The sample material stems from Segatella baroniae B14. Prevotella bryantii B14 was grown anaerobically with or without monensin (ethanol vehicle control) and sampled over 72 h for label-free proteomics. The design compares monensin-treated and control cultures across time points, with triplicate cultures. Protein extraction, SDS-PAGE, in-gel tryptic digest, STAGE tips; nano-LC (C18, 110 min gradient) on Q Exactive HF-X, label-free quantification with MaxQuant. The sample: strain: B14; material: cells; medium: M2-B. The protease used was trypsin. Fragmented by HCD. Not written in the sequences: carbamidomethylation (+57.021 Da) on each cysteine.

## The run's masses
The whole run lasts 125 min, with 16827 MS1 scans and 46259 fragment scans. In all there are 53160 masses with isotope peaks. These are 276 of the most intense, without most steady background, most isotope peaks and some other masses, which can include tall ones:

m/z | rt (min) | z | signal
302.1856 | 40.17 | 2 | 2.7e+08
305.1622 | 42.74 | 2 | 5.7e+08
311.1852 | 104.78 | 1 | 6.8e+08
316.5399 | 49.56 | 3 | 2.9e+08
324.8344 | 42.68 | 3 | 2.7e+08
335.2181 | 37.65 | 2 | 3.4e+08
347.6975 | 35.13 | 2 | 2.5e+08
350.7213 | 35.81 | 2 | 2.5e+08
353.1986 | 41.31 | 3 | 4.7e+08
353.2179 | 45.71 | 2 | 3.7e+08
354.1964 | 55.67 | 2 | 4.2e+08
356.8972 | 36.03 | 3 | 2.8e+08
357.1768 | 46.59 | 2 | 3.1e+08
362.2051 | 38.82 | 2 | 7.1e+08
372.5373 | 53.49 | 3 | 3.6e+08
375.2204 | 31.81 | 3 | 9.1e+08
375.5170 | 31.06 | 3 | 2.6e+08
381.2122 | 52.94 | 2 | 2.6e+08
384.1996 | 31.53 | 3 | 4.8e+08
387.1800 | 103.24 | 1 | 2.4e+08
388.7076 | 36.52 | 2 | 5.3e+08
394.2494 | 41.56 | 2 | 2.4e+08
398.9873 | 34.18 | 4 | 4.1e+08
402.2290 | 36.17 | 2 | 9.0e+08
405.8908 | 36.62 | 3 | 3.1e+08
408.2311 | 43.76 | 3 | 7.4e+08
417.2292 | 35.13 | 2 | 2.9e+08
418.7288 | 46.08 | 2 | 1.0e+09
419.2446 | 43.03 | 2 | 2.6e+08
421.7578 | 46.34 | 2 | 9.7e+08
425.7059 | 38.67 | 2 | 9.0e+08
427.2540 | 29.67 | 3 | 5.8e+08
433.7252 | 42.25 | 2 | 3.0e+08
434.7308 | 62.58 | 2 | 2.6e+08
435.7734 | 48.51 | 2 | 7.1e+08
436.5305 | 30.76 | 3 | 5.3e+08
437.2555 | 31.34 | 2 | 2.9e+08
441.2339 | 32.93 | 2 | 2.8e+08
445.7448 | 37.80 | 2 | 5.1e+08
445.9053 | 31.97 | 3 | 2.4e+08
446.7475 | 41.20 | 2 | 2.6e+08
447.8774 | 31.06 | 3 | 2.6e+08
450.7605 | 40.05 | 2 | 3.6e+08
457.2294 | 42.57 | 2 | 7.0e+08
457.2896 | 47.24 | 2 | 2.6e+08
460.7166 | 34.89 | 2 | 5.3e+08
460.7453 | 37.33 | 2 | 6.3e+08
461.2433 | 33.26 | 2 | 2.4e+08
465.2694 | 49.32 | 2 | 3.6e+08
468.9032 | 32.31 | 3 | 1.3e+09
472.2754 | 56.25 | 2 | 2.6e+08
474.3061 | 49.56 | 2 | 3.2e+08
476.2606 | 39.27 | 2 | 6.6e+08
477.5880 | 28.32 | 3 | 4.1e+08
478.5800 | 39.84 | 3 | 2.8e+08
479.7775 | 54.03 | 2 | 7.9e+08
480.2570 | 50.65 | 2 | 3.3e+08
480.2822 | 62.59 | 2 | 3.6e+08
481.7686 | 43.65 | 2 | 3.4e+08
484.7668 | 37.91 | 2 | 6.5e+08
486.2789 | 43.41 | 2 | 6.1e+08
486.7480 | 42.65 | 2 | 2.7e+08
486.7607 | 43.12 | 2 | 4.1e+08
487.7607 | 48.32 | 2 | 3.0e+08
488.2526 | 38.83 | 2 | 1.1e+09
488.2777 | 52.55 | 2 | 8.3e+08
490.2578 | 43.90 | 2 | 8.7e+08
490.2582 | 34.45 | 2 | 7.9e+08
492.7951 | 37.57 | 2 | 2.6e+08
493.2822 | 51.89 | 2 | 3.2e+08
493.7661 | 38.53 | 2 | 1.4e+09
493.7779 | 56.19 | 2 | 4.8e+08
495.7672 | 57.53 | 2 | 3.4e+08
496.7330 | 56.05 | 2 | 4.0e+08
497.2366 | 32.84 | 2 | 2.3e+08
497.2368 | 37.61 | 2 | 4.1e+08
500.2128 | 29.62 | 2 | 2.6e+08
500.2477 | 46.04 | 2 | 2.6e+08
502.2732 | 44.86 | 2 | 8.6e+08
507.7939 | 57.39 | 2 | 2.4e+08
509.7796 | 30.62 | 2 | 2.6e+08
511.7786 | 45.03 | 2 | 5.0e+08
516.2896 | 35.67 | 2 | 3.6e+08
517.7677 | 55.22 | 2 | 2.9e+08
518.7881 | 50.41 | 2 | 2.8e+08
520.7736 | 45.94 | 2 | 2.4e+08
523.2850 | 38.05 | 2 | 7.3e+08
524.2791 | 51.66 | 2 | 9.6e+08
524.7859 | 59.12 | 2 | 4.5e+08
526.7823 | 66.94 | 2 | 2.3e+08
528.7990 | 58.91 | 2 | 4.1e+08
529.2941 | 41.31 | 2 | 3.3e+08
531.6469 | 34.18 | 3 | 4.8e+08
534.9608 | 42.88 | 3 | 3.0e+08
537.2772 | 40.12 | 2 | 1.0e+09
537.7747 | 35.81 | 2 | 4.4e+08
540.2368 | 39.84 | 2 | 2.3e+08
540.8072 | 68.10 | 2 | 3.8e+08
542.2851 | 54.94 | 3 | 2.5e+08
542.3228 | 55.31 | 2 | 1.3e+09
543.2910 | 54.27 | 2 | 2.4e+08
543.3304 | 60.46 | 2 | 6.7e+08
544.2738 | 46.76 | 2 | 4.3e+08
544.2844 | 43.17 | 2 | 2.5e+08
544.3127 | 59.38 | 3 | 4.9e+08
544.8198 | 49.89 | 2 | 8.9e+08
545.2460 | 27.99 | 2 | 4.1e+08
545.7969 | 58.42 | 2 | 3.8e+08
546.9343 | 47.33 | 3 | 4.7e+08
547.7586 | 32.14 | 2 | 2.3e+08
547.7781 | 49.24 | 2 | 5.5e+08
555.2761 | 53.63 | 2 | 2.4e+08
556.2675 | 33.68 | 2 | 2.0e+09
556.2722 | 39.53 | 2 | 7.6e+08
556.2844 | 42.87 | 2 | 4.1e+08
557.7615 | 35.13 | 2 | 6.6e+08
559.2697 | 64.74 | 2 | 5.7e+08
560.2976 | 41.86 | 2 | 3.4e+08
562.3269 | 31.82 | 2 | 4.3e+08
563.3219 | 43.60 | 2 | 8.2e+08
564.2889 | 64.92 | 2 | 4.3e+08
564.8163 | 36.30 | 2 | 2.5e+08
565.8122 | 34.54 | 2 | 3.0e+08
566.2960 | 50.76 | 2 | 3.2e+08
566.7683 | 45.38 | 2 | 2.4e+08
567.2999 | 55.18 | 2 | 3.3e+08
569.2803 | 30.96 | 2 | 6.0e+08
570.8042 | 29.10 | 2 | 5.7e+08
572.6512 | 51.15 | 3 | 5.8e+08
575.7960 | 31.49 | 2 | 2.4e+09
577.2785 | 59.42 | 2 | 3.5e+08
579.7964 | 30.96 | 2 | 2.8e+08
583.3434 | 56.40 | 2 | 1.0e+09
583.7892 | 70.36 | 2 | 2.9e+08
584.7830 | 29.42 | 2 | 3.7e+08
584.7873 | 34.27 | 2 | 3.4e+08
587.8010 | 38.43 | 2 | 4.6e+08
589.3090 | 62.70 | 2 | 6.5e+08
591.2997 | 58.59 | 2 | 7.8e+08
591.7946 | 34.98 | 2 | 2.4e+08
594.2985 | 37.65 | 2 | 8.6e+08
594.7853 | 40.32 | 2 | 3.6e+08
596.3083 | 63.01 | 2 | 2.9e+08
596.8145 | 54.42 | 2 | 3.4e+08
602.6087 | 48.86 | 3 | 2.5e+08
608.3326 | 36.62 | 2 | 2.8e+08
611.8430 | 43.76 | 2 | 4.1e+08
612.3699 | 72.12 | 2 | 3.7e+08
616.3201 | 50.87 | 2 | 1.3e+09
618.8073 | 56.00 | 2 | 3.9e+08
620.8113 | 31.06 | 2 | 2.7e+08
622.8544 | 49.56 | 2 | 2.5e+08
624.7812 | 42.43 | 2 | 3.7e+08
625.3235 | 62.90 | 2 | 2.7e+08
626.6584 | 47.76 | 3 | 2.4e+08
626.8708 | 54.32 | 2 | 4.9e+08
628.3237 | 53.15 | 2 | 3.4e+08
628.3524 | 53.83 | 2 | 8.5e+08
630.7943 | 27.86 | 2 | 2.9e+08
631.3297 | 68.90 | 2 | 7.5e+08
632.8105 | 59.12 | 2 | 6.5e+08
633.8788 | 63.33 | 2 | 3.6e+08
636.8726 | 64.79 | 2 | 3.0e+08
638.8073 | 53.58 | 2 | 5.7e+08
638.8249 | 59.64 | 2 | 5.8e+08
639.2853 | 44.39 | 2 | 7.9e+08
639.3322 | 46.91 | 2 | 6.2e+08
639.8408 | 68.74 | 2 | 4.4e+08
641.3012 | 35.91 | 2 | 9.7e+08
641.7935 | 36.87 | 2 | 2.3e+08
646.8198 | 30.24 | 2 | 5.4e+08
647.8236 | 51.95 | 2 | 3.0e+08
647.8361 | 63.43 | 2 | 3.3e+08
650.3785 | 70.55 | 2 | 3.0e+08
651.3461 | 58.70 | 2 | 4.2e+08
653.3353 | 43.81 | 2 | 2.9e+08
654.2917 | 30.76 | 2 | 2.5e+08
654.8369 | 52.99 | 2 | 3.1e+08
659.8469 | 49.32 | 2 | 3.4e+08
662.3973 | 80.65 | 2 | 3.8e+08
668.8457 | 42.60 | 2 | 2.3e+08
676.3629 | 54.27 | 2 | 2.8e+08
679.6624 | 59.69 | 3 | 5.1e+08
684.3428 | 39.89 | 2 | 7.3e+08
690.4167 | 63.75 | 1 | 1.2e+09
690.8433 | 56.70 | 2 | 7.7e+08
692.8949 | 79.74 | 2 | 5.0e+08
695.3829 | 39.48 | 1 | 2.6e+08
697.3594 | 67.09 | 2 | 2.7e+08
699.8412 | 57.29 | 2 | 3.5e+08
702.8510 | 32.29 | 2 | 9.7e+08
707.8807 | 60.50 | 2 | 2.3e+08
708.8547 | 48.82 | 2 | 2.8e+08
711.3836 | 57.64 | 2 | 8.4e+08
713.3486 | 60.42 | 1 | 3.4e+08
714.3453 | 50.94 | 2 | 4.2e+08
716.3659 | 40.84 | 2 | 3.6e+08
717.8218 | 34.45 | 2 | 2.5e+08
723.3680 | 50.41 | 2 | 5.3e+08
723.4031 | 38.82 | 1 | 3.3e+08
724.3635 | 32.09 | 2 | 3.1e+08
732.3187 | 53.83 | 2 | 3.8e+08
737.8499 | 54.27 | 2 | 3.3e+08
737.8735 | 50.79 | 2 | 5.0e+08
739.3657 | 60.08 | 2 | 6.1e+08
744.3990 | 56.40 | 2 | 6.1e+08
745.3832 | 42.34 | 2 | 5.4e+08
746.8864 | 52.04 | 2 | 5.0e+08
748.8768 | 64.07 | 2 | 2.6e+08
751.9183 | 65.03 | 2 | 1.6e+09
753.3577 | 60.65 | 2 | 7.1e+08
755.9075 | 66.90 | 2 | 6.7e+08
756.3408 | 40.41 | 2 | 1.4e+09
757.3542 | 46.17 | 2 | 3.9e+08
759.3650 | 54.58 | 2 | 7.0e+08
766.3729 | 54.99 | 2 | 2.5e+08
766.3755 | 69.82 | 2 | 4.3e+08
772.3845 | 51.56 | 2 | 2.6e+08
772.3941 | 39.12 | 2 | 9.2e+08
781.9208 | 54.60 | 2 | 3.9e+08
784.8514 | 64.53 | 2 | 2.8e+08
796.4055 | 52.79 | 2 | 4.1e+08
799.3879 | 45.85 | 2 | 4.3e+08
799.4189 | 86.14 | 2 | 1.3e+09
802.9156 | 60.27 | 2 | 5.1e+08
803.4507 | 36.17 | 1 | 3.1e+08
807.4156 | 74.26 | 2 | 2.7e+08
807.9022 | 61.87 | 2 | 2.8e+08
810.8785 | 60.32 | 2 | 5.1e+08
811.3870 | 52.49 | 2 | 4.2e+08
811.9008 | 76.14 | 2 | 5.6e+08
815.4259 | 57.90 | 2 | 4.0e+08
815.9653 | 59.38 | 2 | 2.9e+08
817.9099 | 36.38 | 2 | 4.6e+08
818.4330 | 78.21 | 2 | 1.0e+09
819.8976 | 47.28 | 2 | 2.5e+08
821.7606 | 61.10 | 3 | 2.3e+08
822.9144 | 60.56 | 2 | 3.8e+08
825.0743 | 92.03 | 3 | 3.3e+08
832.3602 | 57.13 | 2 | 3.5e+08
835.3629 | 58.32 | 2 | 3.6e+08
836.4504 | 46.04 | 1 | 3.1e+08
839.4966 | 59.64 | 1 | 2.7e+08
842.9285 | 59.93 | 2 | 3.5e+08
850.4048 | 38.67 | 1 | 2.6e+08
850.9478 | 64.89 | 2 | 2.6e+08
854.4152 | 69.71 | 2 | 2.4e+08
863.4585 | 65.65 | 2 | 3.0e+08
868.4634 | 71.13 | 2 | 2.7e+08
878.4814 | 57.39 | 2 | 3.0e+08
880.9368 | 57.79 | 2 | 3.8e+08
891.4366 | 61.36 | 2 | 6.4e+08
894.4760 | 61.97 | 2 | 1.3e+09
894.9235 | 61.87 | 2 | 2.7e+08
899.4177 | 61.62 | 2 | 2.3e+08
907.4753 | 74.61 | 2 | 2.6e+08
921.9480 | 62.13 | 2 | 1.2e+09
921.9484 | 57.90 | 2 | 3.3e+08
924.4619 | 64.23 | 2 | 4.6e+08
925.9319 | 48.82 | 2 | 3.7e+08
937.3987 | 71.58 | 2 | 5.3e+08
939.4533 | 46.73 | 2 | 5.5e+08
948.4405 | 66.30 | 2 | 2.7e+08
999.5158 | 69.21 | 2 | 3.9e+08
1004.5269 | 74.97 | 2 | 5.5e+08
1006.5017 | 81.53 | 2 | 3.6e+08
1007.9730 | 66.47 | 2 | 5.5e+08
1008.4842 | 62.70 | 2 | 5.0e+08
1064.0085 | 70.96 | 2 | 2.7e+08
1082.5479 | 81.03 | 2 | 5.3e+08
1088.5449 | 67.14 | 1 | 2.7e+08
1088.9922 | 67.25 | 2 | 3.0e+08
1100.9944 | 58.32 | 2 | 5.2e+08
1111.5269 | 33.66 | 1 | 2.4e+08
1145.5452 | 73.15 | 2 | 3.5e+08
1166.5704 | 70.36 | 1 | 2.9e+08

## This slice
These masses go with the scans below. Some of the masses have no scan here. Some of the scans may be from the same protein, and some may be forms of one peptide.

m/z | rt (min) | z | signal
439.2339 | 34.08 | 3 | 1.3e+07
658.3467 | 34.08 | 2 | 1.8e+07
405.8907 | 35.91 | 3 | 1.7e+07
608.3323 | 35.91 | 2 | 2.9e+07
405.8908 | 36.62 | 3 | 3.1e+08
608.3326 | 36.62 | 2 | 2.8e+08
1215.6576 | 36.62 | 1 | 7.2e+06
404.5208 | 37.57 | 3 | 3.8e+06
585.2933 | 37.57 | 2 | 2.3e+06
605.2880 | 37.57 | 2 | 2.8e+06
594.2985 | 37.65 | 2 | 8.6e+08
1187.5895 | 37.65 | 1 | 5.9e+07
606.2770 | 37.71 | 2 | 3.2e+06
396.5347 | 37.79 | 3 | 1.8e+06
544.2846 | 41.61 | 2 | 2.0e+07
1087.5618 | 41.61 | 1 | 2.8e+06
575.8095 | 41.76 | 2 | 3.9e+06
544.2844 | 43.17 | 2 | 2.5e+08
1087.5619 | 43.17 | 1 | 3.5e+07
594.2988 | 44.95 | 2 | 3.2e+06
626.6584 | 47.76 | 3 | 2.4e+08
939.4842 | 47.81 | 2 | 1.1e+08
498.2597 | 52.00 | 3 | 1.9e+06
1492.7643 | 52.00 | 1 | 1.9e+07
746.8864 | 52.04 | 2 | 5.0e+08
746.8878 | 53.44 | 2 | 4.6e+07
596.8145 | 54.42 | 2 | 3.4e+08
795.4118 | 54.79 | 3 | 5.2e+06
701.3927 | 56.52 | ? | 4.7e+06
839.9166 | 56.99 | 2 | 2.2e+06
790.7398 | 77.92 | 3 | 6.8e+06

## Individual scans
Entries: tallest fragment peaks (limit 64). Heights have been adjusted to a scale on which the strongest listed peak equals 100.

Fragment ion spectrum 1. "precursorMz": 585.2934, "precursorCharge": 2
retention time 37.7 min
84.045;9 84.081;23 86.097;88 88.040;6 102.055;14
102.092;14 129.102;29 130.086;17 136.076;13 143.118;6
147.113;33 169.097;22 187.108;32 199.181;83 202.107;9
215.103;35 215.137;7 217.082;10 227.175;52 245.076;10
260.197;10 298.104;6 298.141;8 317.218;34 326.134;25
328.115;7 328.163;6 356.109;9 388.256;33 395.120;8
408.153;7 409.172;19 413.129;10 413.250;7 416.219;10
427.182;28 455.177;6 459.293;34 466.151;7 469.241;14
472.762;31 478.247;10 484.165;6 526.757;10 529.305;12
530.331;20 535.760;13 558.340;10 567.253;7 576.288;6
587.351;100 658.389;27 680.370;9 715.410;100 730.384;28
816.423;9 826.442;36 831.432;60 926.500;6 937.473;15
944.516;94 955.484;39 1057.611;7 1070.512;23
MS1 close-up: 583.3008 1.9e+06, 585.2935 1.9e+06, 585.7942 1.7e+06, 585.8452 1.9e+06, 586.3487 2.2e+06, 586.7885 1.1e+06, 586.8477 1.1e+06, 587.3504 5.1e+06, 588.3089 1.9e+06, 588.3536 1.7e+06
Peak identities: 84.045 Imm-E-18, 84.081 Imm-K-17, 86.097 Imm-L/I, 88.040 Imm-D, 102.055 Imm-E, 129.102 y1-18, 130.086 y1-17, 147.113 y1, 187.108 a2, 215.103 b2, 217.082 internal DE-28, 245.076 internal DE, 260.197 y2, 298.104 internal EE[-18.0106]G, 317.218 y3, 326.134 b3-18, 356.109 internal DEE[-18.0106], 388.256 y4, 413.129 internal DEE[-18.0106]G, 427.182 a4, 455.177 b4, 459.293 y5, 469.241 y11-18^2+, 478.247 y11^2+, 526.757 y12-18^2+, 530.331 y6, 535.760 y12^2+, 576.288 prec-18^2+, 587.351 y7, 658.389 y8, 715.410 y9, 826.442 y10, 937.473 y11-18, 955.484 y11, 1070.512 y12
Top candidate: VDEE[-18.0106]GAGAAAGLK
P(correct): 0.55
Other candidates: VDE[-18.0106]EGAGAAAGLK 0.30

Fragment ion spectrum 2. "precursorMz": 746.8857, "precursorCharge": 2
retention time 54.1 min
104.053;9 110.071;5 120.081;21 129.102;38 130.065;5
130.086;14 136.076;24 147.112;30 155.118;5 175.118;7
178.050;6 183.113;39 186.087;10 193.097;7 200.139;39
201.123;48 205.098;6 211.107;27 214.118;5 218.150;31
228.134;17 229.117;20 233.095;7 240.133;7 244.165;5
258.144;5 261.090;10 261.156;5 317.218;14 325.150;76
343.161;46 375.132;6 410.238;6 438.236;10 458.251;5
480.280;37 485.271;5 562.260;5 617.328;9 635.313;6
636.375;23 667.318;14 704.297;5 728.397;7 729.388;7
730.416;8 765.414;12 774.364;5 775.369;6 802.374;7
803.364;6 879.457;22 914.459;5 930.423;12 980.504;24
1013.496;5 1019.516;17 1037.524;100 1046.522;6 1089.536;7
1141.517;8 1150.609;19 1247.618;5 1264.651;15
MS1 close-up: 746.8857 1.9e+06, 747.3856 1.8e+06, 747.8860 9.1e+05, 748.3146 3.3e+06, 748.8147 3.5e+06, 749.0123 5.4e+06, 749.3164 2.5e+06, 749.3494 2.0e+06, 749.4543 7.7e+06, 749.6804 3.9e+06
Peak identities: 129.102 y1-18, 130.086 y1-17, 136.076 Imm-Y, 147.112 y1, 200.139 y2-18, 201.123 a2, 211.107 b2-18, 214.118 internal VN, 218.150 y2, 228.134 internal NL, 229.117 b2, 317.218 y3, 325.150 b3-18, 343.161 b3, 438.236 b4-18, 480.280 y4, 636.375 y6, 765.414 y7, 879.457 y8, 980.504 y9, 1013.496 b10, 1019.516 y10-18, 1037.524 y10, 1150.609 y11, 1247.618 y12-17, 1264.651 y12
Top candidate: EVNLGTNEGVYVAK
P(correct): 0.99
Other candidates: none

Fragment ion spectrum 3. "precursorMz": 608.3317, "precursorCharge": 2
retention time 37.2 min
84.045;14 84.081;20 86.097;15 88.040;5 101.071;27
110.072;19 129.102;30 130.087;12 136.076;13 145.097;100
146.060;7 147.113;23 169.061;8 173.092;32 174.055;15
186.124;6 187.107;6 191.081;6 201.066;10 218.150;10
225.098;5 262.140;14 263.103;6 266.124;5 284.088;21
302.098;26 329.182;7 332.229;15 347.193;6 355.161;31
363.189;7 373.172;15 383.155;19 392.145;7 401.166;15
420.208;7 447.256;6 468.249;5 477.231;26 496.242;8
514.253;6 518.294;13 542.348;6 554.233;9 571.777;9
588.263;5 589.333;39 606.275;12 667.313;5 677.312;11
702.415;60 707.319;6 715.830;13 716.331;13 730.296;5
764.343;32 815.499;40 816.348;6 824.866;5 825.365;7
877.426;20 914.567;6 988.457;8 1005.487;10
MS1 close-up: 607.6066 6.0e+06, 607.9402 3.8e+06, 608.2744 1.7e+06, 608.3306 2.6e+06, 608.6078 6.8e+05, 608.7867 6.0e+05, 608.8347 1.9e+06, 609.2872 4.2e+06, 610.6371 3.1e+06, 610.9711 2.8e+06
Peak identities: 84.045 Imm-E-18, 84.081 Imm-K-17, 86.097 Imm-L/I, 88.040 Imm-D, 129.102 y1-18, 130.087 y1-17, 147.113 y1, 169.061 b2-18, 284.088 b3-18, 302.098 b3, 332.229 y3, 373.172 a4, 383.155 b4-18, 401.166 b4, 447.256 y4, 496.242 b5-18, 514.253 b5, 518.294 y5, 589.333 y6, 702.415 y7, 815.499 y8, 914.567 y9
Top candidate: EGDVIIAADGKK
P(correct): 0.99
Other candidates: none

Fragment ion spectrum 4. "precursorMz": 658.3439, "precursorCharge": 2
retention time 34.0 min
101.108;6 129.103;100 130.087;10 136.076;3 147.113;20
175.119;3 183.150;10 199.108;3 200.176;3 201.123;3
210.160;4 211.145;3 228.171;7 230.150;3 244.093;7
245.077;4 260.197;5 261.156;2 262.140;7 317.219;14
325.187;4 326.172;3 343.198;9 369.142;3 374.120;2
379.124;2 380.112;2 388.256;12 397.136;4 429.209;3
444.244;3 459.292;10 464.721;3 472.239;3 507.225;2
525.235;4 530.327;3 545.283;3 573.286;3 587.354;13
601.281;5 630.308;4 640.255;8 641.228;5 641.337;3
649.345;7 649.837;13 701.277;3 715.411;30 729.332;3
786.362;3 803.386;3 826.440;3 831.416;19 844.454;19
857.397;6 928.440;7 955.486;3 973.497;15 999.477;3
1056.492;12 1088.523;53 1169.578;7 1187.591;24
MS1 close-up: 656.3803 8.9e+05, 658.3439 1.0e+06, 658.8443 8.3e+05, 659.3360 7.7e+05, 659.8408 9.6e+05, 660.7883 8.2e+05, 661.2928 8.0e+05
Peak identities: 101.108 a1, 129.103 y1-18, 130.087 y1-17, 147.113 y1, 200.176 a2, 210.160 b2-18, 211.145 b2-17, 228.171 b2, 245.077 internal DE, 260.197 y2, 317.219 y3, 325.187 b3-18, 326.172 b3-17, 343.198 b3, 374.120 internal DEE, 388.256 y4, 429.209 b9^2+, 444.244 a4, 459.292 y5, 464.721 b10^2+, 472.239 b4, 530.327 y6, 573.286 a5, 587.354 y7, 601.281 b5, 649.345 prec-18^2+, 649.837 prec-17^2+, 715.411 y9, 786.362 b8, 826.440 y10-18, 844.454 y10, 857.397 b9, 928.440 b10, 955.486 y11-18, 973.497 y11, 999.477 b11, 1056.492 b12, 1088.523 y12, 1169.578 b13, 1187.591 y13
Top candidate: KVDEEGAGAAAGLK
P(correct): 0.99
Other candidates: none

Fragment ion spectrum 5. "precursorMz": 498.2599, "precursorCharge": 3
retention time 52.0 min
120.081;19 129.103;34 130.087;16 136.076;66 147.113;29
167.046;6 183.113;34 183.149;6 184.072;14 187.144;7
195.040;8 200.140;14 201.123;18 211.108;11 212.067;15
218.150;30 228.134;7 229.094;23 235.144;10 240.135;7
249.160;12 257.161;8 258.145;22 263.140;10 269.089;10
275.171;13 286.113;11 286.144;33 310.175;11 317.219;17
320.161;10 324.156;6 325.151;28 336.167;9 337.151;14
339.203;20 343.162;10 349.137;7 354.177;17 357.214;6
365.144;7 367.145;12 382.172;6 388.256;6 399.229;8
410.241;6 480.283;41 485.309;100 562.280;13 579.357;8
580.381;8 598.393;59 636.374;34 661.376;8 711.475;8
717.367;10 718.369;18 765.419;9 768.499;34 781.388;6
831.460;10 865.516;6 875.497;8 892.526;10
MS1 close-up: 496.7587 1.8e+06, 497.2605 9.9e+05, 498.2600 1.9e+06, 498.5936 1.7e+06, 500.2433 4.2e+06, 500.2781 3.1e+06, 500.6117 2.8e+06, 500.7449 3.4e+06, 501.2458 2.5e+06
The same neutral mass as scan 2, in a different charge state, but 2 min earlier. Recurring here: scan 2's b3, y1, y2, y3, y4, y6 and y7.
Peak identities: 129.103 y1-18, 130.087 y1-17, 136.076 Imm-Y, 147.113 y1, 200.140 y2-18, 201.123 a2, 211.108 b2-18, 218.150 y2, 310.175 y6-17^2+, 317.219 y3, 320.161 internal GVY, 325.151 b3-18, 343.162 b3, 480.283 y4, 579.357 y5, 636.374 y6, 765.419 y7
Top candidate: EVNLGTNEGVYVAK
P(correct): 0.99
Other candidates: none
Likely also present: NNGILPLQK [z=2] - 229.094 b2, 275.171 y2, 286.113 b3, 388.256 y3, 485.309 y4, 598.393 y5, 711.475 y6, 768.499 y7

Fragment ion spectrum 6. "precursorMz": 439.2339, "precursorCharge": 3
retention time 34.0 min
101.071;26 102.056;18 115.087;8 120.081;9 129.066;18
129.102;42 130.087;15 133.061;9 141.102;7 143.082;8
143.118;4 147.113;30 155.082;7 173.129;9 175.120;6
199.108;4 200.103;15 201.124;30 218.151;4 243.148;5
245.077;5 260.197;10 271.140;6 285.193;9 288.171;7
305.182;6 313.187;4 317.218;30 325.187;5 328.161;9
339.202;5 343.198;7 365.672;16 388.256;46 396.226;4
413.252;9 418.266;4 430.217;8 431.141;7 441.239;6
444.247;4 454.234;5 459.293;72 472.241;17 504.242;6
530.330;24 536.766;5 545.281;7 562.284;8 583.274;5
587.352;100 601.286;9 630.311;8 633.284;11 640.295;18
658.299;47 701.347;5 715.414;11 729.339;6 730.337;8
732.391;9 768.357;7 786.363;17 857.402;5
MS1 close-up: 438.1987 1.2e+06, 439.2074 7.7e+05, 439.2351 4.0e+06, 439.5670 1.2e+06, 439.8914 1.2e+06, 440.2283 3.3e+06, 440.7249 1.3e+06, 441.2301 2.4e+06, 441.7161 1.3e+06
Same neutral mass as scan 4, in a different charge state and at about the same time. Shared peaks include that scan's y1, y2, y3, y4, y5, y6, y7 and y9.
Peak identities: 101.071 internal GA-28, 102.056 Imm-E, 115.087 internal AA-28, 129.066 internal GA, 129.102 y1-18, 130.087 y1-17, 143.082 internal AA, 147.113 y1, 200.103 internal AGA, 245.077 internal DE, 260.197 y2, 271.140 internal AGAA, 313.187 internal AAGL, 317.218 y3, 325.187 b3-18, 343.198 b3, 388.256 y4, 431.141 internal DEEG, 444.247 a4, 454.234 b4-18, 459.293 y5, 472.241 b4, 530.330 y6, 583.274 b5-18, 587.352 y7, 601.286 b5, 630.311 a6, 640.295 b6-18, 658.299 b6, 701.347 a7, 715.414 y9, 729.339 b7, 768.357 b8-18, 786.363 b8, 857.402 b9
Top candidate: KVDEEGAGAAAGLK
P(correct): 0.99
Other candidates: none

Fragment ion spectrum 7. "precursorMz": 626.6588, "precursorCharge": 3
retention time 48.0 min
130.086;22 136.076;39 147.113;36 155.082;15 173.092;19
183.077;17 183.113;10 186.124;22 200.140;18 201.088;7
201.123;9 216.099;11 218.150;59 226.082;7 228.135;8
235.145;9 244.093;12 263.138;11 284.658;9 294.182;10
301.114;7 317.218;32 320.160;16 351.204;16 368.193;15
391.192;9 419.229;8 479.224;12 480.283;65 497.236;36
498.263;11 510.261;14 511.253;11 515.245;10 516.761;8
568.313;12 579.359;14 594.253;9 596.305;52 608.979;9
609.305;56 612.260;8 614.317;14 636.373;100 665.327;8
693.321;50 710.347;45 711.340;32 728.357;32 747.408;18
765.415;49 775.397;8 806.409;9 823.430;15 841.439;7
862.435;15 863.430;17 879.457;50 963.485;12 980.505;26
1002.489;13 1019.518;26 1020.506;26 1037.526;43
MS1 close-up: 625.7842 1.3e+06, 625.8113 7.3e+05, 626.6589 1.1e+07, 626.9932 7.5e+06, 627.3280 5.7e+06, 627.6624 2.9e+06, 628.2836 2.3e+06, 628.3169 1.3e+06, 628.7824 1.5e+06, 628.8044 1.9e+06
Against scan 5, this peptide measures about 385.20 Da heavier. The peaks in common include that scan's y1, y2, y3, y4, y6 and y7. Moved by the same mass: that scan's b3 to 728.357 (b7 here).
Peak identities: 130.086 y1-17, 136.076 Imm-Y, 147.113 y1, 173.092 a2, 183.077 b2-18, 186.124 internal GK, 200.140 y2-18, 201.088 b2, 201.123 y2-17, 216.099 internal TN, 218.150 y2, 226.082 internal NE-18, 228.135 internal NL, 235.145 internal VY-28, 244.093 internal NE, 263.138 internal VY, 301.114 internal NEG, 317.218 y3, 320.160 internal GVY, 368.193 b4-18, 419.229 internal GVYV, 480.283 y4, 497.236 b5-18, 510.261 y10-18^2+, 515.245 b5, 596.305 b6-18, 614.317 b6, 636.373 y6, 710.347 b7-18, 728.357 b7, 747.408 y7-18, 765.415 y7, 823.430 b8-18, 841.439 b8, 862.435 y8-17, 879.457 y8, 963.485 y9-17, 980.505 y9, 1019.518 y10-18, 1020.506 y10-17, 1037.526 y10
Top candidate: EAGKEVNLGTNEGVYVAK
P(correct): 0.99
Other candidates: none

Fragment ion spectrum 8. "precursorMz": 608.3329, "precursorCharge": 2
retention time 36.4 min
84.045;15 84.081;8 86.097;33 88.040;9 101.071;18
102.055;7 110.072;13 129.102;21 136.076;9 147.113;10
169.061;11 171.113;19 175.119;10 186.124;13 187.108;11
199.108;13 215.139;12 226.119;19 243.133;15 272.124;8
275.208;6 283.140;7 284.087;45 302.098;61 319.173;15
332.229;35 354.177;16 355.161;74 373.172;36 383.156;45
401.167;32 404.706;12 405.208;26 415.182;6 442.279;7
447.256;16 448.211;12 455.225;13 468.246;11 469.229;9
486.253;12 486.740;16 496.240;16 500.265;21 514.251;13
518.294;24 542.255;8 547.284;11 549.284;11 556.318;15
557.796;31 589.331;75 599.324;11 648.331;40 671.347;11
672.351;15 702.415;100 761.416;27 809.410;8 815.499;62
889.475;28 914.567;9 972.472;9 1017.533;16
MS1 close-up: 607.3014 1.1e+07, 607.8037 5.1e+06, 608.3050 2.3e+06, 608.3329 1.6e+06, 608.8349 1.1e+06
Same precursor as scan 3. The peaks in common include that scan's y1, y3, y4, y5, y6, y7, y8 and y9.
Peak identities: 84.045 Imm-E-18, 84.081 Imm-K-17, 86.097 Imm-L/I, 88.040 Imm-D, 102.055 a1, 129.102 y1-18, 147.113 y1, 169.061 b2-18, 186.124 internal GK, 272.124 internal GDV, 275.208 y2, 284.087 b3-18, 302.098 b3, 332.229 y3, 373.172 a4, 383.156 b4-18, 401.167 b4, 447.256 y4, 486.253 a5, 496.240 b5-18, 514.251 b5, 518.294 y5, 589.331 y6, 599.324 prec-18^2+, 702.415 y7, 815.499 y8, 914.567 y9
Top candidate: EGDVIIAADGKK
P(correct): 0.99
Other candidates: none

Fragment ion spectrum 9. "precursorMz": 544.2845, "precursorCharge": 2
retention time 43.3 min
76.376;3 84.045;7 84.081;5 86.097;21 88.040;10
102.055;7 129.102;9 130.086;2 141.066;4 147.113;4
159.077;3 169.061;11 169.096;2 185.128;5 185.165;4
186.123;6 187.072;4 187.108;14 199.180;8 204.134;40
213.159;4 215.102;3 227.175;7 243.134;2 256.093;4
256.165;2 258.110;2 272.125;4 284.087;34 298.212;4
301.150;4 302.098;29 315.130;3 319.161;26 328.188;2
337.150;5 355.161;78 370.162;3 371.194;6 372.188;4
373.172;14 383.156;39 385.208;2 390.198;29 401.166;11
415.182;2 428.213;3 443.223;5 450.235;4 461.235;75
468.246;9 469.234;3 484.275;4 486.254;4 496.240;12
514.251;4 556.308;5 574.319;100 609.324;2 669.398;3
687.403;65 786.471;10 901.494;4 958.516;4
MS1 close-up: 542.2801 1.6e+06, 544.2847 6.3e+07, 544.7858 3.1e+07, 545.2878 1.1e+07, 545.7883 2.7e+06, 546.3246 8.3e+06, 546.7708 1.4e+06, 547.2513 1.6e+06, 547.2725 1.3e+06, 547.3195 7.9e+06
Relative to scan 3, the neutral mass is about 128.09 Da lighter. Recurring here: that scan's b3, b4, b5 and y1. Moved by the same mass: scan 3's y3 to 204.134 (y2 here), y4 to 319.161 (y3 here), y5 to 390.198 (y4 here), y6 to 461.235 (y5 here), y7 to 574.319 (y6 here).
Peak identities: 84.045 Imm-E-18, 84.081 Imm-K-17, 86.097 Imm-L/I, 88.040 Imm-D, 102.055 a1, 129.102 y1-18, 130.086 y1-17, 147.113 y1, 159.077 a2, 169.061 b2-18, 185.128 internal IA, 185.165 internal VI-28, 186.123 y2-18, 187.072 b2, 187.108 y2-17, 199.180 internal II-28, 204.134 y2, 213.159 internal VI, 215.102 internal DV, 227.175 internal II, 256.165 internal IAA, 258.110 internal AAD, 272.125 internal GDV, 284.087 b3-18, 298.212 internal IIA, 301.150 y3-18, 302.098 b3, 315.130 internal AADG, 319.161 y3, 328.188 internal DVI, 371.194 internal IAAD, 372.188 y4-18, 373.172 y4-17, 383.156 b4-18, 385.208 internal GDVI, 390.198 y4, 401.166 b4, 443.223 y5-18, 461.235 y5, 486.254 a5, 496.240 b5-18, 514.251 b5, 556.308 y6-18, 574.319 y6, 609.324 b6-18, 669.398 y7-18, 687.403 y7, 786.471 y8, 901.494 y9, 958.516 y10
Top candidate: EGDVIIAADGK
P(correct): 0.99
Other candidates: none

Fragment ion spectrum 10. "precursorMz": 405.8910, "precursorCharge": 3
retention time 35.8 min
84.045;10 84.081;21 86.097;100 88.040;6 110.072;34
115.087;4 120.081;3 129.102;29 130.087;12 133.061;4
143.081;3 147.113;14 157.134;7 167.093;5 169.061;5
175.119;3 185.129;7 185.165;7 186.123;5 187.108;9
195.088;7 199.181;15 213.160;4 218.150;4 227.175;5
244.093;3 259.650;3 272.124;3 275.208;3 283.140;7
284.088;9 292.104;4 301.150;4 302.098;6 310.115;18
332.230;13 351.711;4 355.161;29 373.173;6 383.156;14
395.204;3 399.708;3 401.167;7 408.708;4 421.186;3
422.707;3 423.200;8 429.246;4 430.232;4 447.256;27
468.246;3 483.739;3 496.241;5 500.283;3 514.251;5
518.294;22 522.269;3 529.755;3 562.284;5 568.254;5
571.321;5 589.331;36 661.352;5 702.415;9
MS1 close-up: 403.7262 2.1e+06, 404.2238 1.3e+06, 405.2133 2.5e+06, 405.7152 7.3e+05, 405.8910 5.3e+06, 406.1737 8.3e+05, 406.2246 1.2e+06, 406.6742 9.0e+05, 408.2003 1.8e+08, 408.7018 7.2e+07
Same neutral mass as scan 8, at another charge. Recurring here: that scan's b5, y1, y2, y3, y4, y5, y6 and y7.
Peak identities: 84.045 Imm-E-18, 84.081 Imm-K-17, 86.097 Imm-L/I, 88.040 Imm-D, 115.087 internal AA-28, 129.102 y1-18, 130.087 y1-17, 143.081 internal AA, 147.113 y1, 157.134 internal IA-28, 169.061 b2-18, 185.129 internal IA, 185.165 internal VI-28, 186.123 internal GK, 199.181 internal II-28, 213.160 internal VI, 227.175 internal II, 244.093 internal ADG, 259.650 y5^2+, 272.124 internal GDV, 275.208 y2, 284.088 b3-18, 301.150 internal DGK, 302.098 b3, 332.230 y3, 351.711 y7^2+, 373.173 a4, 383.156 b4-18, 401.167 b4, 429.246 y4-18, 430.232 y4-17, 447.256 y4, 496.241 b5-18, 500.283 y5-18, 514.251 b5, 518.294 y5, 571.321 y6-18, 589.331 y6, 702.415 y7
Top candidate: EGDVIIAADGKK
P(correct): 0.99
Other candidates: none

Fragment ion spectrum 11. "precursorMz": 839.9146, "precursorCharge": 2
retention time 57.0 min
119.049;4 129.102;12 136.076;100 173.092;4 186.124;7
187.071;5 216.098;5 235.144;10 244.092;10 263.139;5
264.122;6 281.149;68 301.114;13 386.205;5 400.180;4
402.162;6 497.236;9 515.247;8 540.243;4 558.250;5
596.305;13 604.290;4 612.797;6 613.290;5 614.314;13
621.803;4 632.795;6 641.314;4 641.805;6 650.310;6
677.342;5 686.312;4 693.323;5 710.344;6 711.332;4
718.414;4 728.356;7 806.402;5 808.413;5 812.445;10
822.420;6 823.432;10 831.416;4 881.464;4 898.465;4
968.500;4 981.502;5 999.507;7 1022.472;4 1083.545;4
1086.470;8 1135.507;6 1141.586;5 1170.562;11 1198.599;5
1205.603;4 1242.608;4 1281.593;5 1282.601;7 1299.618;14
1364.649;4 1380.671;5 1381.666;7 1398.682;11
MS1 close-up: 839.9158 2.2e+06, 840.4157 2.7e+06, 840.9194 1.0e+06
Against scan 7, the neutral mass is about 199.14 Da lighter. Shared peaks include that scan's b5, b6 and b7. Moved by the same mass: that scan's y4 to 281.149 (y2 here).
Peak identities: 136.076 Imm-Y, 173.092 a2, 186.124 internal GK, 187.071 internal EG, 216.098 internal TN, 244.092 internal NE, 263.139 y2-18, 281.149 y2, 301.114 internal NEG, 386.205 b4, 400.180 internal NEGV, 402.162 internal GTNE, 497.236 b5-18, 515.247 b5, 596.305 b6-18, 612.797 b12-18^2+, 613.290 b12-17^2+, 614.314 b6, 621.803 b12^2+, 641.314 b13-18^2+, 641.805 b13-17^2+, 650.310 b13^2+, 710.344 b7-18, 711.332 b7-17, 728.356 b7, 823.432 b8-18, 831.416 prec-17^2+, 898.465 b9, 981.502 b10-18, 999.507 b10, 1242.608 b12, 1281.593 b13-18, 1282.601 b13-17, 1299.618 b13, 1380.671 b14-18, 1381.666 b14-17, 1398.682 b14
Top candidate: EAGKEVNLGTNEGVYV
P(correct): 0.99
Other candidates: none

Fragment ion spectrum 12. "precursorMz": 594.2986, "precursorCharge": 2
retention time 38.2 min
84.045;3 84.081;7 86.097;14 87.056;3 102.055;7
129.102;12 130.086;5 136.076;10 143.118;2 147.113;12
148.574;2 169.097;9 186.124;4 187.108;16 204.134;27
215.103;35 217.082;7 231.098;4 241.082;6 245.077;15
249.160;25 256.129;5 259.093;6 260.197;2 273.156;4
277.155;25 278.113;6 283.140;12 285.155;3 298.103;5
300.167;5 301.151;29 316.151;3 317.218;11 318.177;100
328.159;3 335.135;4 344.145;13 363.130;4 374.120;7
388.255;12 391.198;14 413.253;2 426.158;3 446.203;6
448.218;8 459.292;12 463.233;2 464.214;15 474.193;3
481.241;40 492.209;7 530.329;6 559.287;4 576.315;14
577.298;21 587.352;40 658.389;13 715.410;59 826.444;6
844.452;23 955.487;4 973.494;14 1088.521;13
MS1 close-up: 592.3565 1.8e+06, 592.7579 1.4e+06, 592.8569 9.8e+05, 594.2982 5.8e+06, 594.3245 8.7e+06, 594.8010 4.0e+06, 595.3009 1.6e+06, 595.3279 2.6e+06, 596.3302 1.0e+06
Against scan 4, the neutral mass is about 128.09 Da lighter. The peaks in common include scan 4's y4, y5, y6, y7, y9, y10, y11 and y12. Moved by the same mass: scan 4's b3 to 215.103 (b2 here), b4 to 344.145 (b3 here).
Peak identities: 84.045 Imm-E-18, 84.081 Imm-K-17, 86.097 Imm-L/I, 102.055 Imm-E, 129.102 y1-18, 130.086 y1-17, 147.113 y1, 187.108 a2, 215.103 b2, 260.197 y2, 316.151 a3, 317.218 y3, 344.145 b3, 374.120 internal DEE, 388.255 y4, 459.292 y5, 530.329 y6, 587.352 y7, 658.389 y8, 715.410 y9, 826.444 y10-18, 844.452 y10, 955.487 y11-18, 973.494 y11, 1088.521 y12
Top candidate: VDEEGAGAAAGLK
P(correct): 0.99
Other candidates: none

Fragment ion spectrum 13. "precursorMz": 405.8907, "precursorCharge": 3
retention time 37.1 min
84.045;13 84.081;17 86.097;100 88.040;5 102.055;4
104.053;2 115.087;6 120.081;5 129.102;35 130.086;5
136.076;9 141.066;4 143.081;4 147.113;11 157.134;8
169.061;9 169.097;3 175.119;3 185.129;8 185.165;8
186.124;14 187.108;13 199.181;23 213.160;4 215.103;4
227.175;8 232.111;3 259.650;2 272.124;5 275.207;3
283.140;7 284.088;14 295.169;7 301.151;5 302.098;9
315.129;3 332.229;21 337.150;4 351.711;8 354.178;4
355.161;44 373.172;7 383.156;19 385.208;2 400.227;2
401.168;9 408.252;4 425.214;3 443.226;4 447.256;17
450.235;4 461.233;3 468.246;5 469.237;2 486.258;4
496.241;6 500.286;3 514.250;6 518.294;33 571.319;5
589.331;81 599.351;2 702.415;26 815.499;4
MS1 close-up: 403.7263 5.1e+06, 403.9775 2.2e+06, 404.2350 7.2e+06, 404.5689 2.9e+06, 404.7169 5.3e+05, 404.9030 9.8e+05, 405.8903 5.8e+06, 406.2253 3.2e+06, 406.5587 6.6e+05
Same precursor as scan 10. Recurring here: that scan's y2, y3, y4, y5, y5^2+, y6, y7 and y7^2+.
Peak identities: 84.045 Imm-E-18, 84.081 Imm-K-17, 86.097 Imm-L/I, 88.040 Imm-D, 102.055 a1, 115.087 internal AA-28, 129.102 y1-18, 130.086 y1-17, 143.081 internal AA, 147.113 y1, 157.134 internal IA-28, 169.061 b2-18, 185.129 internal IA, 185.165 internal VI-28, 186.124 internal GK, 187.108 internal DV-28, 199.181 internal II-28, 213.160 internal VI, 215.103 internal DV, 227.175 internal II, 259.650 y5^2+, 272.124 internal GDV, 275.207 y2, 284.088 b3-18, 295.169 y6^2+, 301.151 internal DGK, 302.098 b3, 315.129 internal AADG, 332.229 y3, 351.711 y7^2+, 373.172 a4, 383.156 b4-18, 385.208 internal GDVI, 401.168 b4, 408.252 y8^2+, 447.256 y4, 486.258 a5, 496.241 b5-18, 500.286 y5-18, 514.250 b5, 518.294 y5, 571.319 y6-18, 589.331 y6, 702.415 y7, 815.499 y8
Top candidate: EGDVIIAADGKK
P(correct): 0.99
Other candidates: none

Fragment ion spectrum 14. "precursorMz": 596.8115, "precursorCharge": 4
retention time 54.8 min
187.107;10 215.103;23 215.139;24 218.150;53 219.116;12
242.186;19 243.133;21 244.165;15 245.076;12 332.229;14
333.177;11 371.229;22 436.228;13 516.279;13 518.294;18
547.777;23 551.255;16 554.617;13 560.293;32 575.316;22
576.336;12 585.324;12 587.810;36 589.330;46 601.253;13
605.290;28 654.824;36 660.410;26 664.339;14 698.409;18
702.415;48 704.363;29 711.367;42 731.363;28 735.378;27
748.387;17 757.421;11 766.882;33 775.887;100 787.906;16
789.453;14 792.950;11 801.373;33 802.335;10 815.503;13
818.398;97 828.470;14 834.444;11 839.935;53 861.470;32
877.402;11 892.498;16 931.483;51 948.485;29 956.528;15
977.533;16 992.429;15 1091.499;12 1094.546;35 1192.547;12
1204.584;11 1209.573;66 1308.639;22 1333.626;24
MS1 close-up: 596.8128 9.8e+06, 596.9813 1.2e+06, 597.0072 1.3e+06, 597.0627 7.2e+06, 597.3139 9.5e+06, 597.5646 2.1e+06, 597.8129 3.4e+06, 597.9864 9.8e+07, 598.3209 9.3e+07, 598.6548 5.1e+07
Compared with scan 8, this peptide measures about 1168.57 Da heavier. Recurring here: that scan's y3, y5, y6, y7 and y8.
Peak identities: 187.107 a2, 215.103 b2, 332.229 y3, 518.294 y5, 589.330 y6, 702.415 y7, 792.950 y16^2+, 815.503 y8, 828.470 y17^2+, 892.498 y19^2+, 956.528 y21^2+
Top candidate: VDEEGAGAAAGLKEGDVIIAADGKK
P(correct): 0.99
Other candidates: none

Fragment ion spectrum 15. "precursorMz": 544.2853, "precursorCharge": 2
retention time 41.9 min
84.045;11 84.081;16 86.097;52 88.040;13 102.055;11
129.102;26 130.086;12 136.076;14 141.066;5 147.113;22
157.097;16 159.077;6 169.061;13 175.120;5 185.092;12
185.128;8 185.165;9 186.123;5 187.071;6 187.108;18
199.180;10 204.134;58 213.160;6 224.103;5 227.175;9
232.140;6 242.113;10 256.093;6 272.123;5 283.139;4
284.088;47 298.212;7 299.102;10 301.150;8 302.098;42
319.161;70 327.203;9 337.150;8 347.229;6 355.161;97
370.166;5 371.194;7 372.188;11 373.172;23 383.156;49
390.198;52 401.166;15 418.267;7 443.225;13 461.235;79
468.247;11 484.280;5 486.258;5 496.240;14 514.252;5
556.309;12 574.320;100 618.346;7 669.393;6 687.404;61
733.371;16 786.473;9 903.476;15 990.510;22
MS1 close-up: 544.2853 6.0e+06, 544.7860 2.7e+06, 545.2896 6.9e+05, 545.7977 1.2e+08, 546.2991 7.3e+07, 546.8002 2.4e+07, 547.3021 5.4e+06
Same precursor as scan 9. Recurring here: that scan's y1, y2, y3, y4, y5, y6, y7 and y8.
Peak identities: 84.045 Imm-E-18, 84.081 Imm-K-17, 86.097 Imm-L/I, 88.040 Imm-D, 102.055 a1, 129.102 y1-18, 130.086 y1-17, 147.113 y1, 159.077 a2, 169.061 b2-18, 185.128 internal IA, 185.165 internal VI-28, 186.123 y2-18, 187.071 b2, 187.108 y2-17, 199.180 internal II-28, 204.134 y2, 213.160 internal VI, 227.175 internal II, 272.123 internal GDV, 284.088 b3-18, 298.212 internal IIA, 301.150 y3-18, 302.098 b3, 319.161 y3, 371.194 internal IAAD, 372.188 y4-18, 373.172 y4-17, 383.156 b4-18, 390.198 y4, 401.166 b4, 443.225 y5-18, 461.235 y5, 486.258 a5, 496.240 b5-18, 514.252 b5, 556.309 y6-18, 574.320 y6, 669.393 y7-18, 687.404 y7, 786.473 y8
Top candidate: EGDVIIAADGK
P(correct): 0.99
Other candidates: none

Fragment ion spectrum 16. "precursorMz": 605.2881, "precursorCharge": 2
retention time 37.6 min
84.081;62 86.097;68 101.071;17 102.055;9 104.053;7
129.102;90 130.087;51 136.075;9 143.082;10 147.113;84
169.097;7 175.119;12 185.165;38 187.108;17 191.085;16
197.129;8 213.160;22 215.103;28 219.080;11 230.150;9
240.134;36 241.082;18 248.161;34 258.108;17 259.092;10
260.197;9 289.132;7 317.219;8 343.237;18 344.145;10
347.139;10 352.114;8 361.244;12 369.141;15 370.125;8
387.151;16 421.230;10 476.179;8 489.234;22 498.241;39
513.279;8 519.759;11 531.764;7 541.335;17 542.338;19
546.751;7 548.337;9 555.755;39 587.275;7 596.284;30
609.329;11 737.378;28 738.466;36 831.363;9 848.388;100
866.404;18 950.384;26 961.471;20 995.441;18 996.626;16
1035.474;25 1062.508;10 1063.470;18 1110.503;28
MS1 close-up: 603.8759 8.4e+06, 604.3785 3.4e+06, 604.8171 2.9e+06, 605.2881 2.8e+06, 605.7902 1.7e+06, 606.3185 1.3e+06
Peak identities: no ion series assigned
Top candidate: none found

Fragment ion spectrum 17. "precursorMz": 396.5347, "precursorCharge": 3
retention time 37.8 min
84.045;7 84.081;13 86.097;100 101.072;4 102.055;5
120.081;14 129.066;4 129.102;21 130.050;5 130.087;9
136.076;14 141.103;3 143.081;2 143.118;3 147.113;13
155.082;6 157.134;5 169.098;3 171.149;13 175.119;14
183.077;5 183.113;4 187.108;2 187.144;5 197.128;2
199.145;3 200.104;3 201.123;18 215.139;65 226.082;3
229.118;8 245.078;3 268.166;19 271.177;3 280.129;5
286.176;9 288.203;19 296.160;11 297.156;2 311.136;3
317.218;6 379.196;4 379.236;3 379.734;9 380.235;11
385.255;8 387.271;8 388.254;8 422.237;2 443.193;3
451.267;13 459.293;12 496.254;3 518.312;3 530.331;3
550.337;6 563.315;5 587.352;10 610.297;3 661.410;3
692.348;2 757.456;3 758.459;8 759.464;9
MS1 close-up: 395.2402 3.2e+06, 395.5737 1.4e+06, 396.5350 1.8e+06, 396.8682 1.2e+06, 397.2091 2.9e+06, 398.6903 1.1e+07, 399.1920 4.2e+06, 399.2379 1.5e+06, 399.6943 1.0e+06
Same neutral mass as scan 12, in a different charge state and at about the same time. Shared peaks include that scan's y1, y3, y4, y5, y6 and y7.
Peak identities: 84.045 Imm-E-18, 84.081 Imm-K-17, 86.097 Imm-L/I, 102.055 Imm-E, 129.102 y1-18, 130.087 y1-17, 147.113 y1, 187.108 a2, 200.104 internal AGA, 317.218 y3, 388.254 y4, 459.293 y5, 530.331 y6, 587.352 y7
Top candidate: VDEEGAGAAAGLK
P(correct): 0.98
Other candidates: none

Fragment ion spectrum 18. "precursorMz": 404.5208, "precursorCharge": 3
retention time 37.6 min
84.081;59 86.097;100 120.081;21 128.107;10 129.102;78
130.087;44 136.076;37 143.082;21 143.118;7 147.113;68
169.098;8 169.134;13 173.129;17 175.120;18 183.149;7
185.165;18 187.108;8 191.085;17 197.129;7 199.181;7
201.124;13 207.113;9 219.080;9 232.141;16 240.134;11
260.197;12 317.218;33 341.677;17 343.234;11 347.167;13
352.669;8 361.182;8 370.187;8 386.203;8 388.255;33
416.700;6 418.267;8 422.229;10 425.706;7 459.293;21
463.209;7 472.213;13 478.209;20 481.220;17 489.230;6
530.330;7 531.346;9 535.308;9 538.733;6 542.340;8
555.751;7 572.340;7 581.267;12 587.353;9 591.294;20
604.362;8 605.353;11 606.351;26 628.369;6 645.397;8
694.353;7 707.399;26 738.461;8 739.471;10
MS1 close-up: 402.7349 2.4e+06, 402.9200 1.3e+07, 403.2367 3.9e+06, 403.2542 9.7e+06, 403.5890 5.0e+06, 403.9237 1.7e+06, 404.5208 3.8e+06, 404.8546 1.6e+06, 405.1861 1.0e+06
Peak identities: no ion series assigned
Top candidate: unidentified

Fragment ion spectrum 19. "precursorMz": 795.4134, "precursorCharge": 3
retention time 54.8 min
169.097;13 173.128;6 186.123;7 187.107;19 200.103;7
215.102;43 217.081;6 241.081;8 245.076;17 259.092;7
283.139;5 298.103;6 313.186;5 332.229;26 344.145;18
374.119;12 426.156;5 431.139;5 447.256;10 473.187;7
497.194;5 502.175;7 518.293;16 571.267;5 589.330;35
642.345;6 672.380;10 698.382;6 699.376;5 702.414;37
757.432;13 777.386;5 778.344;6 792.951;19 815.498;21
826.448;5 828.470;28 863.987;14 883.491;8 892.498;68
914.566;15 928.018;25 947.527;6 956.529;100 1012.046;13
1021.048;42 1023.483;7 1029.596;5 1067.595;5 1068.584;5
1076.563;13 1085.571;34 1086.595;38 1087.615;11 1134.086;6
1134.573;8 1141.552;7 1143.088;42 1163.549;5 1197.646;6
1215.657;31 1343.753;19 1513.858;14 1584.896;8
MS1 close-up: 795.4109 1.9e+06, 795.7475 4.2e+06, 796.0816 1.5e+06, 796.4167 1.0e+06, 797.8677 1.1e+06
The same neutral mass as scan 14, at another charge and at about the same time. Shared peaks include that scan's y5, y6, y7, y8, y16^2+, y17^2+, y19^2+ and y21^2+.
Peak identities: 186.123 internal GK, 187.107 a2, 200.103 internal AGA, 215.102 b2, 217.081 internal DE-28, 241.081 internal EE-18, 245.076 internal DE, 259.092 internal EE, 313.186 internal AAGL, 332.229 y3, 344.145 b3, 374.119 internal DEE, 431.139 internal DEEG, 447.256 y4, 473.187 b4, 518.293 y5, 589.330 y6, 672.380 y13^2+, 702.414 y7, 757.432 y15^2+, 792.951 y16^2+, 815.498 y8, 828.470 y17^2+, 863.987 y18^2+, 883.491 y19-18^2+, 892.498 y19^2+, 914.566 y9, 928.018 y20^2+, 947.527 y21-18^2+, 956.529 y21^2+, 1012.046 y22-18^2+, 1021.048 y22^2+, 1023.483 b12-18, 1029.596 y10, 1076.563 y23-18^2+, 1085.571 y23^2+, 1134.086 y24-18^2+, 1134.573 y24-17^2+, 1143.088 y24^2+, 1197.646 y12-18, 1215.657 y12, 1343.753 y13, 1513.858 y15, 1584.896 y16
Top candidate: VDEEGAGAAAGLKEGDVIIAADGKK
P(correct): 0.99
Other candidates: none

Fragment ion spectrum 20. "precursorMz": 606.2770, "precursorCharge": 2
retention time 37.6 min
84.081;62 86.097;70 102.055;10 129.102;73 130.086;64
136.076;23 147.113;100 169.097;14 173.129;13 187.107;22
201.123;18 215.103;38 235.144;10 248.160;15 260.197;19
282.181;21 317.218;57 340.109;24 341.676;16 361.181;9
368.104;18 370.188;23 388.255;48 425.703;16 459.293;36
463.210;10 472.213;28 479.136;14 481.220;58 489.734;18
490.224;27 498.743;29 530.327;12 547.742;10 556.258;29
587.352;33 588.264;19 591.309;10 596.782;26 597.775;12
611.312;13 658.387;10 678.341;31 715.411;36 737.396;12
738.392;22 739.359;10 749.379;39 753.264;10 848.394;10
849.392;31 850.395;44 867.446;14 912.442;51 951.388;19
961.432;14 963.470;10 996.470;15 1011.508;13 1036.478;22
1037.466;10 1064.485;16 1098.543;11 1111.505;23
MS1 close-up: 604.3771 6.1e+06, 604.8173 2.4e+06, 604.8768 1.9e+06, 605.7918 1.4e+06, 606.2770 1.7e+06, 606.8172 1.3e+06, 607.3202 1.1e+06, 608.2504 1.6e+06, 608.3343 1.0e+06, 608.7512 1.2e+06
Against scan 12, the neutral mass is about 23.96 Da heavier. Shared peaks include scan 12's y2, y3, y4, y5, y6, y7, y8 and y9. Moved by the same mass: that scan's b3 to 368.104.
Peak identities: 84.081 Imm-K-17, 86.097 Imm-L/I, 102.055 Imm-E, 129.102 y1-18, 130.086 y1-17, 147.113 y1, 187.107 a2, 215.103 b2, 260.197 y2, 317.218 y3, 340.109 a3, 368.104 b3, 388.255 y4, 459.293 y5, 479.136 b4-18, 490.224 y11-18^2+, 530.327 y6, 547.742 y12-18^2+, 587.352 y7, 658.387 y8, 715.411 y9, 753.264 b8
Top candidate: VDEEGAGAAAGLK + an aluminium ion in place of three protons (+23.958 Da) (site open)
P(correct): 0.90
Other candidates: none

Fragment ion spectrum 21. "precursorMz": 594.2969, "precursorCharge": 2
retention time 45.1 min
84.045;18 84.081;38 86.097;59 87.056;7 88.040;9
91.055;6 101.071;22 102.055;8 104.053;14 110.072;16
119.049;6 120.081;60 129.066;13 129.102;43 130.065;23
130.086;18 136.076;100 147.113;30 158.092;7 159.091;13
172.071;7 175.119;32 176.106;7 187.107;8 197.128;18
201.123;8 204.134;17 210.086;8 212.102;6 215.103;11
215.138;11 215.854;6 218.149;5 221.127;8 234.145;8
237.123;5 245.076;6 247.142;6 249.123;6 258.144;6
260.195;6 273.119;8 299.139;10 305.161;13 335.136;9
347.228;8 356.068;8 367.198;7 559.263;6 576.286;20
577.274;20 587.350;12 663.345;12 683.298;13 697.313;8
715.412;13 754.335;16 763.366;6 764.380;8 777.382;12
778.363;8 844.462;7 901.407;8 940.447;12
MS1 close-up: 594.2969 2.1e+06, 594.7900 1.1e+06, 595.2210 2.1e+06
The same precursor as scan 12, but 7 min later. The peaks in common include that scan's b2, y1, y2, y7, y9 and y10.
Peak identities: 84.045 Imm-E-18, 84.081 Imm-K-17, 86.097 Imm-L/I, 88.040 Imm-D, 102.055 Imm-E, 129.102 y1-18, 130.086 y1-17, 147.113 y1, 187.107 a2, 215.103 b2, 260.195 y2, 587.350 y7, 715.412 y9, 844.462 y10
Top candidate: VDEEGAGAAAGLK
P(correct): 0.99
Other candidates: none

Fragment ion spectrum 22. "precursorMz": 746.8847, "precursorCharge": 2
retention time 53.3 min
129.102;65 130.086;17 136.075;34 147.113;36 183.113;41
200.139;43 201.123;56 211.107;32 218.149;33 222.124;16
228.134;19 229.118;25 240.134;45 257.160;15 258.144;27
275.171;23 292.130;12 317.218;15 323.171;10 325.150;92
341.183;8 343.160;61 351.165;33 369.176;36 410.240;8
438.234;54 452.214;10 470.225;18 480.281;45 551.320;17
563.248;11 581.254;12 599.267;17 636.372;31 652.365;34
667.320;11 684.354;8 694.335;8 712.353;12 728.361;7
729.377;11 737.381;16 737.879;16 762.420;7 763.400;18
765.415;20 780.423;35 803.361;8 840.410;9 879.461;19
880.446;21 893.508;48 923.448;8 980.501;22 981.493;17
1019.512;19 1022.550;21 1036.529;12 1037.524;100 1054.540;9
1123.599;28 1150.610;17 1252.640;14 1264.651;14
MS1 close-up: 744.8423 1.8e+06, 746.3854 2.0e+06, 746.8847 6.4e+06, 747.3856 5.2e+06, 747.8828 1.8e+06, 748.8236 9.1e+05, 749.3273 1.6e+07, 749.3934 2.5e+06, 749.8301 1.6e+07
The same precursor as scan 2. Recurring here: that scan's y4, y6, y7, y8, y9, y10, y11 and y12.
Peak identities: 129.102 y1-18, 130.086 y1-17, 136.075 Imm-Y, 147.113 y1, 200.139 y2-18, 201.123 a2, 211.107 b2-18, 218.149 y2, 228.134 internal NL, 229.118 b2, 317.218 y3, 325.150 b3-18, 343.160 b3, 438.234 b4-18, 480.281 y4, 636.372 y6, 728.361 b7, 737.879 prec-18^2+, 765.415 y7, 879.461 y8, 980.501 y9, 1019.512 y10-18, 1037.524 y10, 1150.610 y11, 1264.651 y12
Top candidate: EVNLGTNEGVYVAK
P(correct): 0.99
Other candidates: none

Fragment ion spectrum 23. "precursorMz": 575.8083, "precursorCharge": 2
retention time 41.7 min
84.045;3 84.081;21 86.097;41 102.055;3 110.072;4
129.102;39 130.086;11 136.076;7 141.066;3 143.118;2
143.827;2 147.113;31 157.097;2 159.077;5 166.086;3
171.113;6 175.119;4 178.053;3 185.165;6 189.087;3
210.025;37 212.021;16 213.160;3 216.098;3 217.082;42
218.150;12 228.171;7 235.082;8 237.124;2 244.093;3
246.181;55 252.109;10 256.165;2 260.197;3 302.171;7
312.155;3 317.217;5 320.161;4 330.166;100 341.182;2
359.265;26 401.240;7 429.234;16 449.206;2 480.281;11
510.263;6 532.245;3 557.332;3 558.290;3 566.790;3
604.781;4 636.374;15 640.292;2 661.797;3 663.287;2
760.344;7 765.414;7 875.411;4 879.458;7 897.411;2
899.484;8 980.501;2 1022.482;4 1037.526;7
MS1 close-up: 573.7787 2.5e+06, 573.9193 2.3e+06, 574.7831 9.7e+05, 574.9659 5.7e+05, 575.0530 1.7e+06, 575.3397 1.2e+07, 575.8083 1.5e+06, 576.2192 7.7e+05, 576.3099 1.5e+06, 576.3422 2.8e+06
Against scan 22, the neutral mass is about 342.15 Da lighter. The peaks in common include that scan's y2, y3, y4, y6, y7, y8, y9 and y10.
Peak identities: 84.045 Imm-E-18, 84.081 Imm-K-17, 86.097 Imm-L/I, 102.055 Imm-E, 129.102 y1-18, 130.086 y1-17, 136.076 Imm-Y, 143.118 a2, 147.113 y1, 171.113 b2, 218.150 y2, 317.217 y3, 320.161 internal GVY, 449.206 internal EGVY, 480.281 y4, 510.263 y10-18^2+, 636.374 y6, 765.414 y7, 879.458 y8, 980.501 y9, 1037.526 y10
Top candidate: LGTNEGVYVAK
P(correct): 0.99
Other candidates: none

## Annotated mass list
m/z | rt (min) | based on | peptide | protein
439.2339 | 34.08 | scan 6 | KVDEEGAGAAAGLK | htrA
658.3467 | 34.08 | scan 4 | KVDEEGAGAAAGLK | htrA
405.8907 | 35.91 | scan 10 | EGDVIIAADGKK | htrA
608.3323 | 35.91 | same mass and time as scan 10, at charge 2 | EGDVIIAADGKK | htrA
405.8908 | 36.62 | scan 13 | EGDVIIAADGKK | htrA
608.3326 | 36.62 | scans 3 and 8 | EGDVIIAADGKK | htrA
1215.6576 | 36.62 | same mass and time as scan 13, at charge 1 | EGDVIIAADGKK | htrA
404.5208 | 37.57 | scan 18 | unknown | -
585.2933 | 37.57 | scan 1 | VDEE[-18.0106]GAGAAAGLK (site uncertain) | htrA
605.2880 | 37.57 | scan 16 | unknown | -
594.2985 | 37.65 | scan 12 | VDEEGAGAAAGLK | htrA
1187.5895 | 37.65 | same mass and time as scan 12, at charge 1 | VDEEGAGAAAGLK | htrA
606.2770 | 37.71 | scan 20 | VDEEGAGAAAGLK with an aluminium ion in place of three protons (+23.958 Da) (unlocalised) | htrA
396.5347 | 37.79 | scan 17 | VDEEGAGAAAGLK | htrA
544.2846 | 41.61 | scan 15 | EGDVIIAADGK | htrA
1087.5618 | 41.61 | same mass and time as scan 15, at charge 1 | EGDVIIAADGK | htrA
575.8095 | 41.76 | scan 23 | LGTNEGVYVAK | htrA
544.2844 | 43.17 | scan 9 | EGDVIIAADGK | htrA
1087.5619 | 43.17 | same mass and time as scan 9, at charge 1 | EGDVIIAADGK | htrA
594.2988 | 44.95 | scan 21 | VDEEGAGAAAGLK | htrA
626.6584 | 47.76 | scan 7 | EAGKEVNLGTNEGVYVAK | htrA
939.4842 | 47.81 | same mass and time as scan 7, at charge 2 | EAGKEVNLGTNEGVYVAK | htrA
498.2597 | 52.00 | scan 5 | EVNLGTNEGVYVAK | htrA
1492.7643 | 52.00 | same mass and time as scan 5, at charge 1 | EVNLGTNEGVYVAK | htrA
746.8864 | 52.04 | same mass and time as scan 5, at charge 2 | EVNLGTNEGVYVAK | htrA
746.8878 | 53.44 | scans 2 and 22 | EVNLGTNEGVYVAK | htrA
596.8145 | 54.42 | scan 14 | VDEEGAGAAAGLKEGDVIIAADGKK | htrA
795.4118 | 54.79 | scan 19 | VDEEGAGAAAGLKEGDVIIAADGKK | htrA
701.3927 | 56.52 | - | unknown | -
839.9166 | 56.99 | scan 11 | EAGKEVNLGTNEGVYV | htrA
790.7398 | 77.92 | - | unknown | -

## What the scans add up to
- Scans 1, 2, 3, 4, 5, 6, 7, 8, 9, 10, 11, 12, 13, 14, 15, 17, 19, 20, 21, 22 and 23: 9 peptides of Probable periplasmic serine endoprotease DegP-like (htrA, D8DWJ3, Segatella baroniae). These scans cover residues 303-345 of its 492 residues.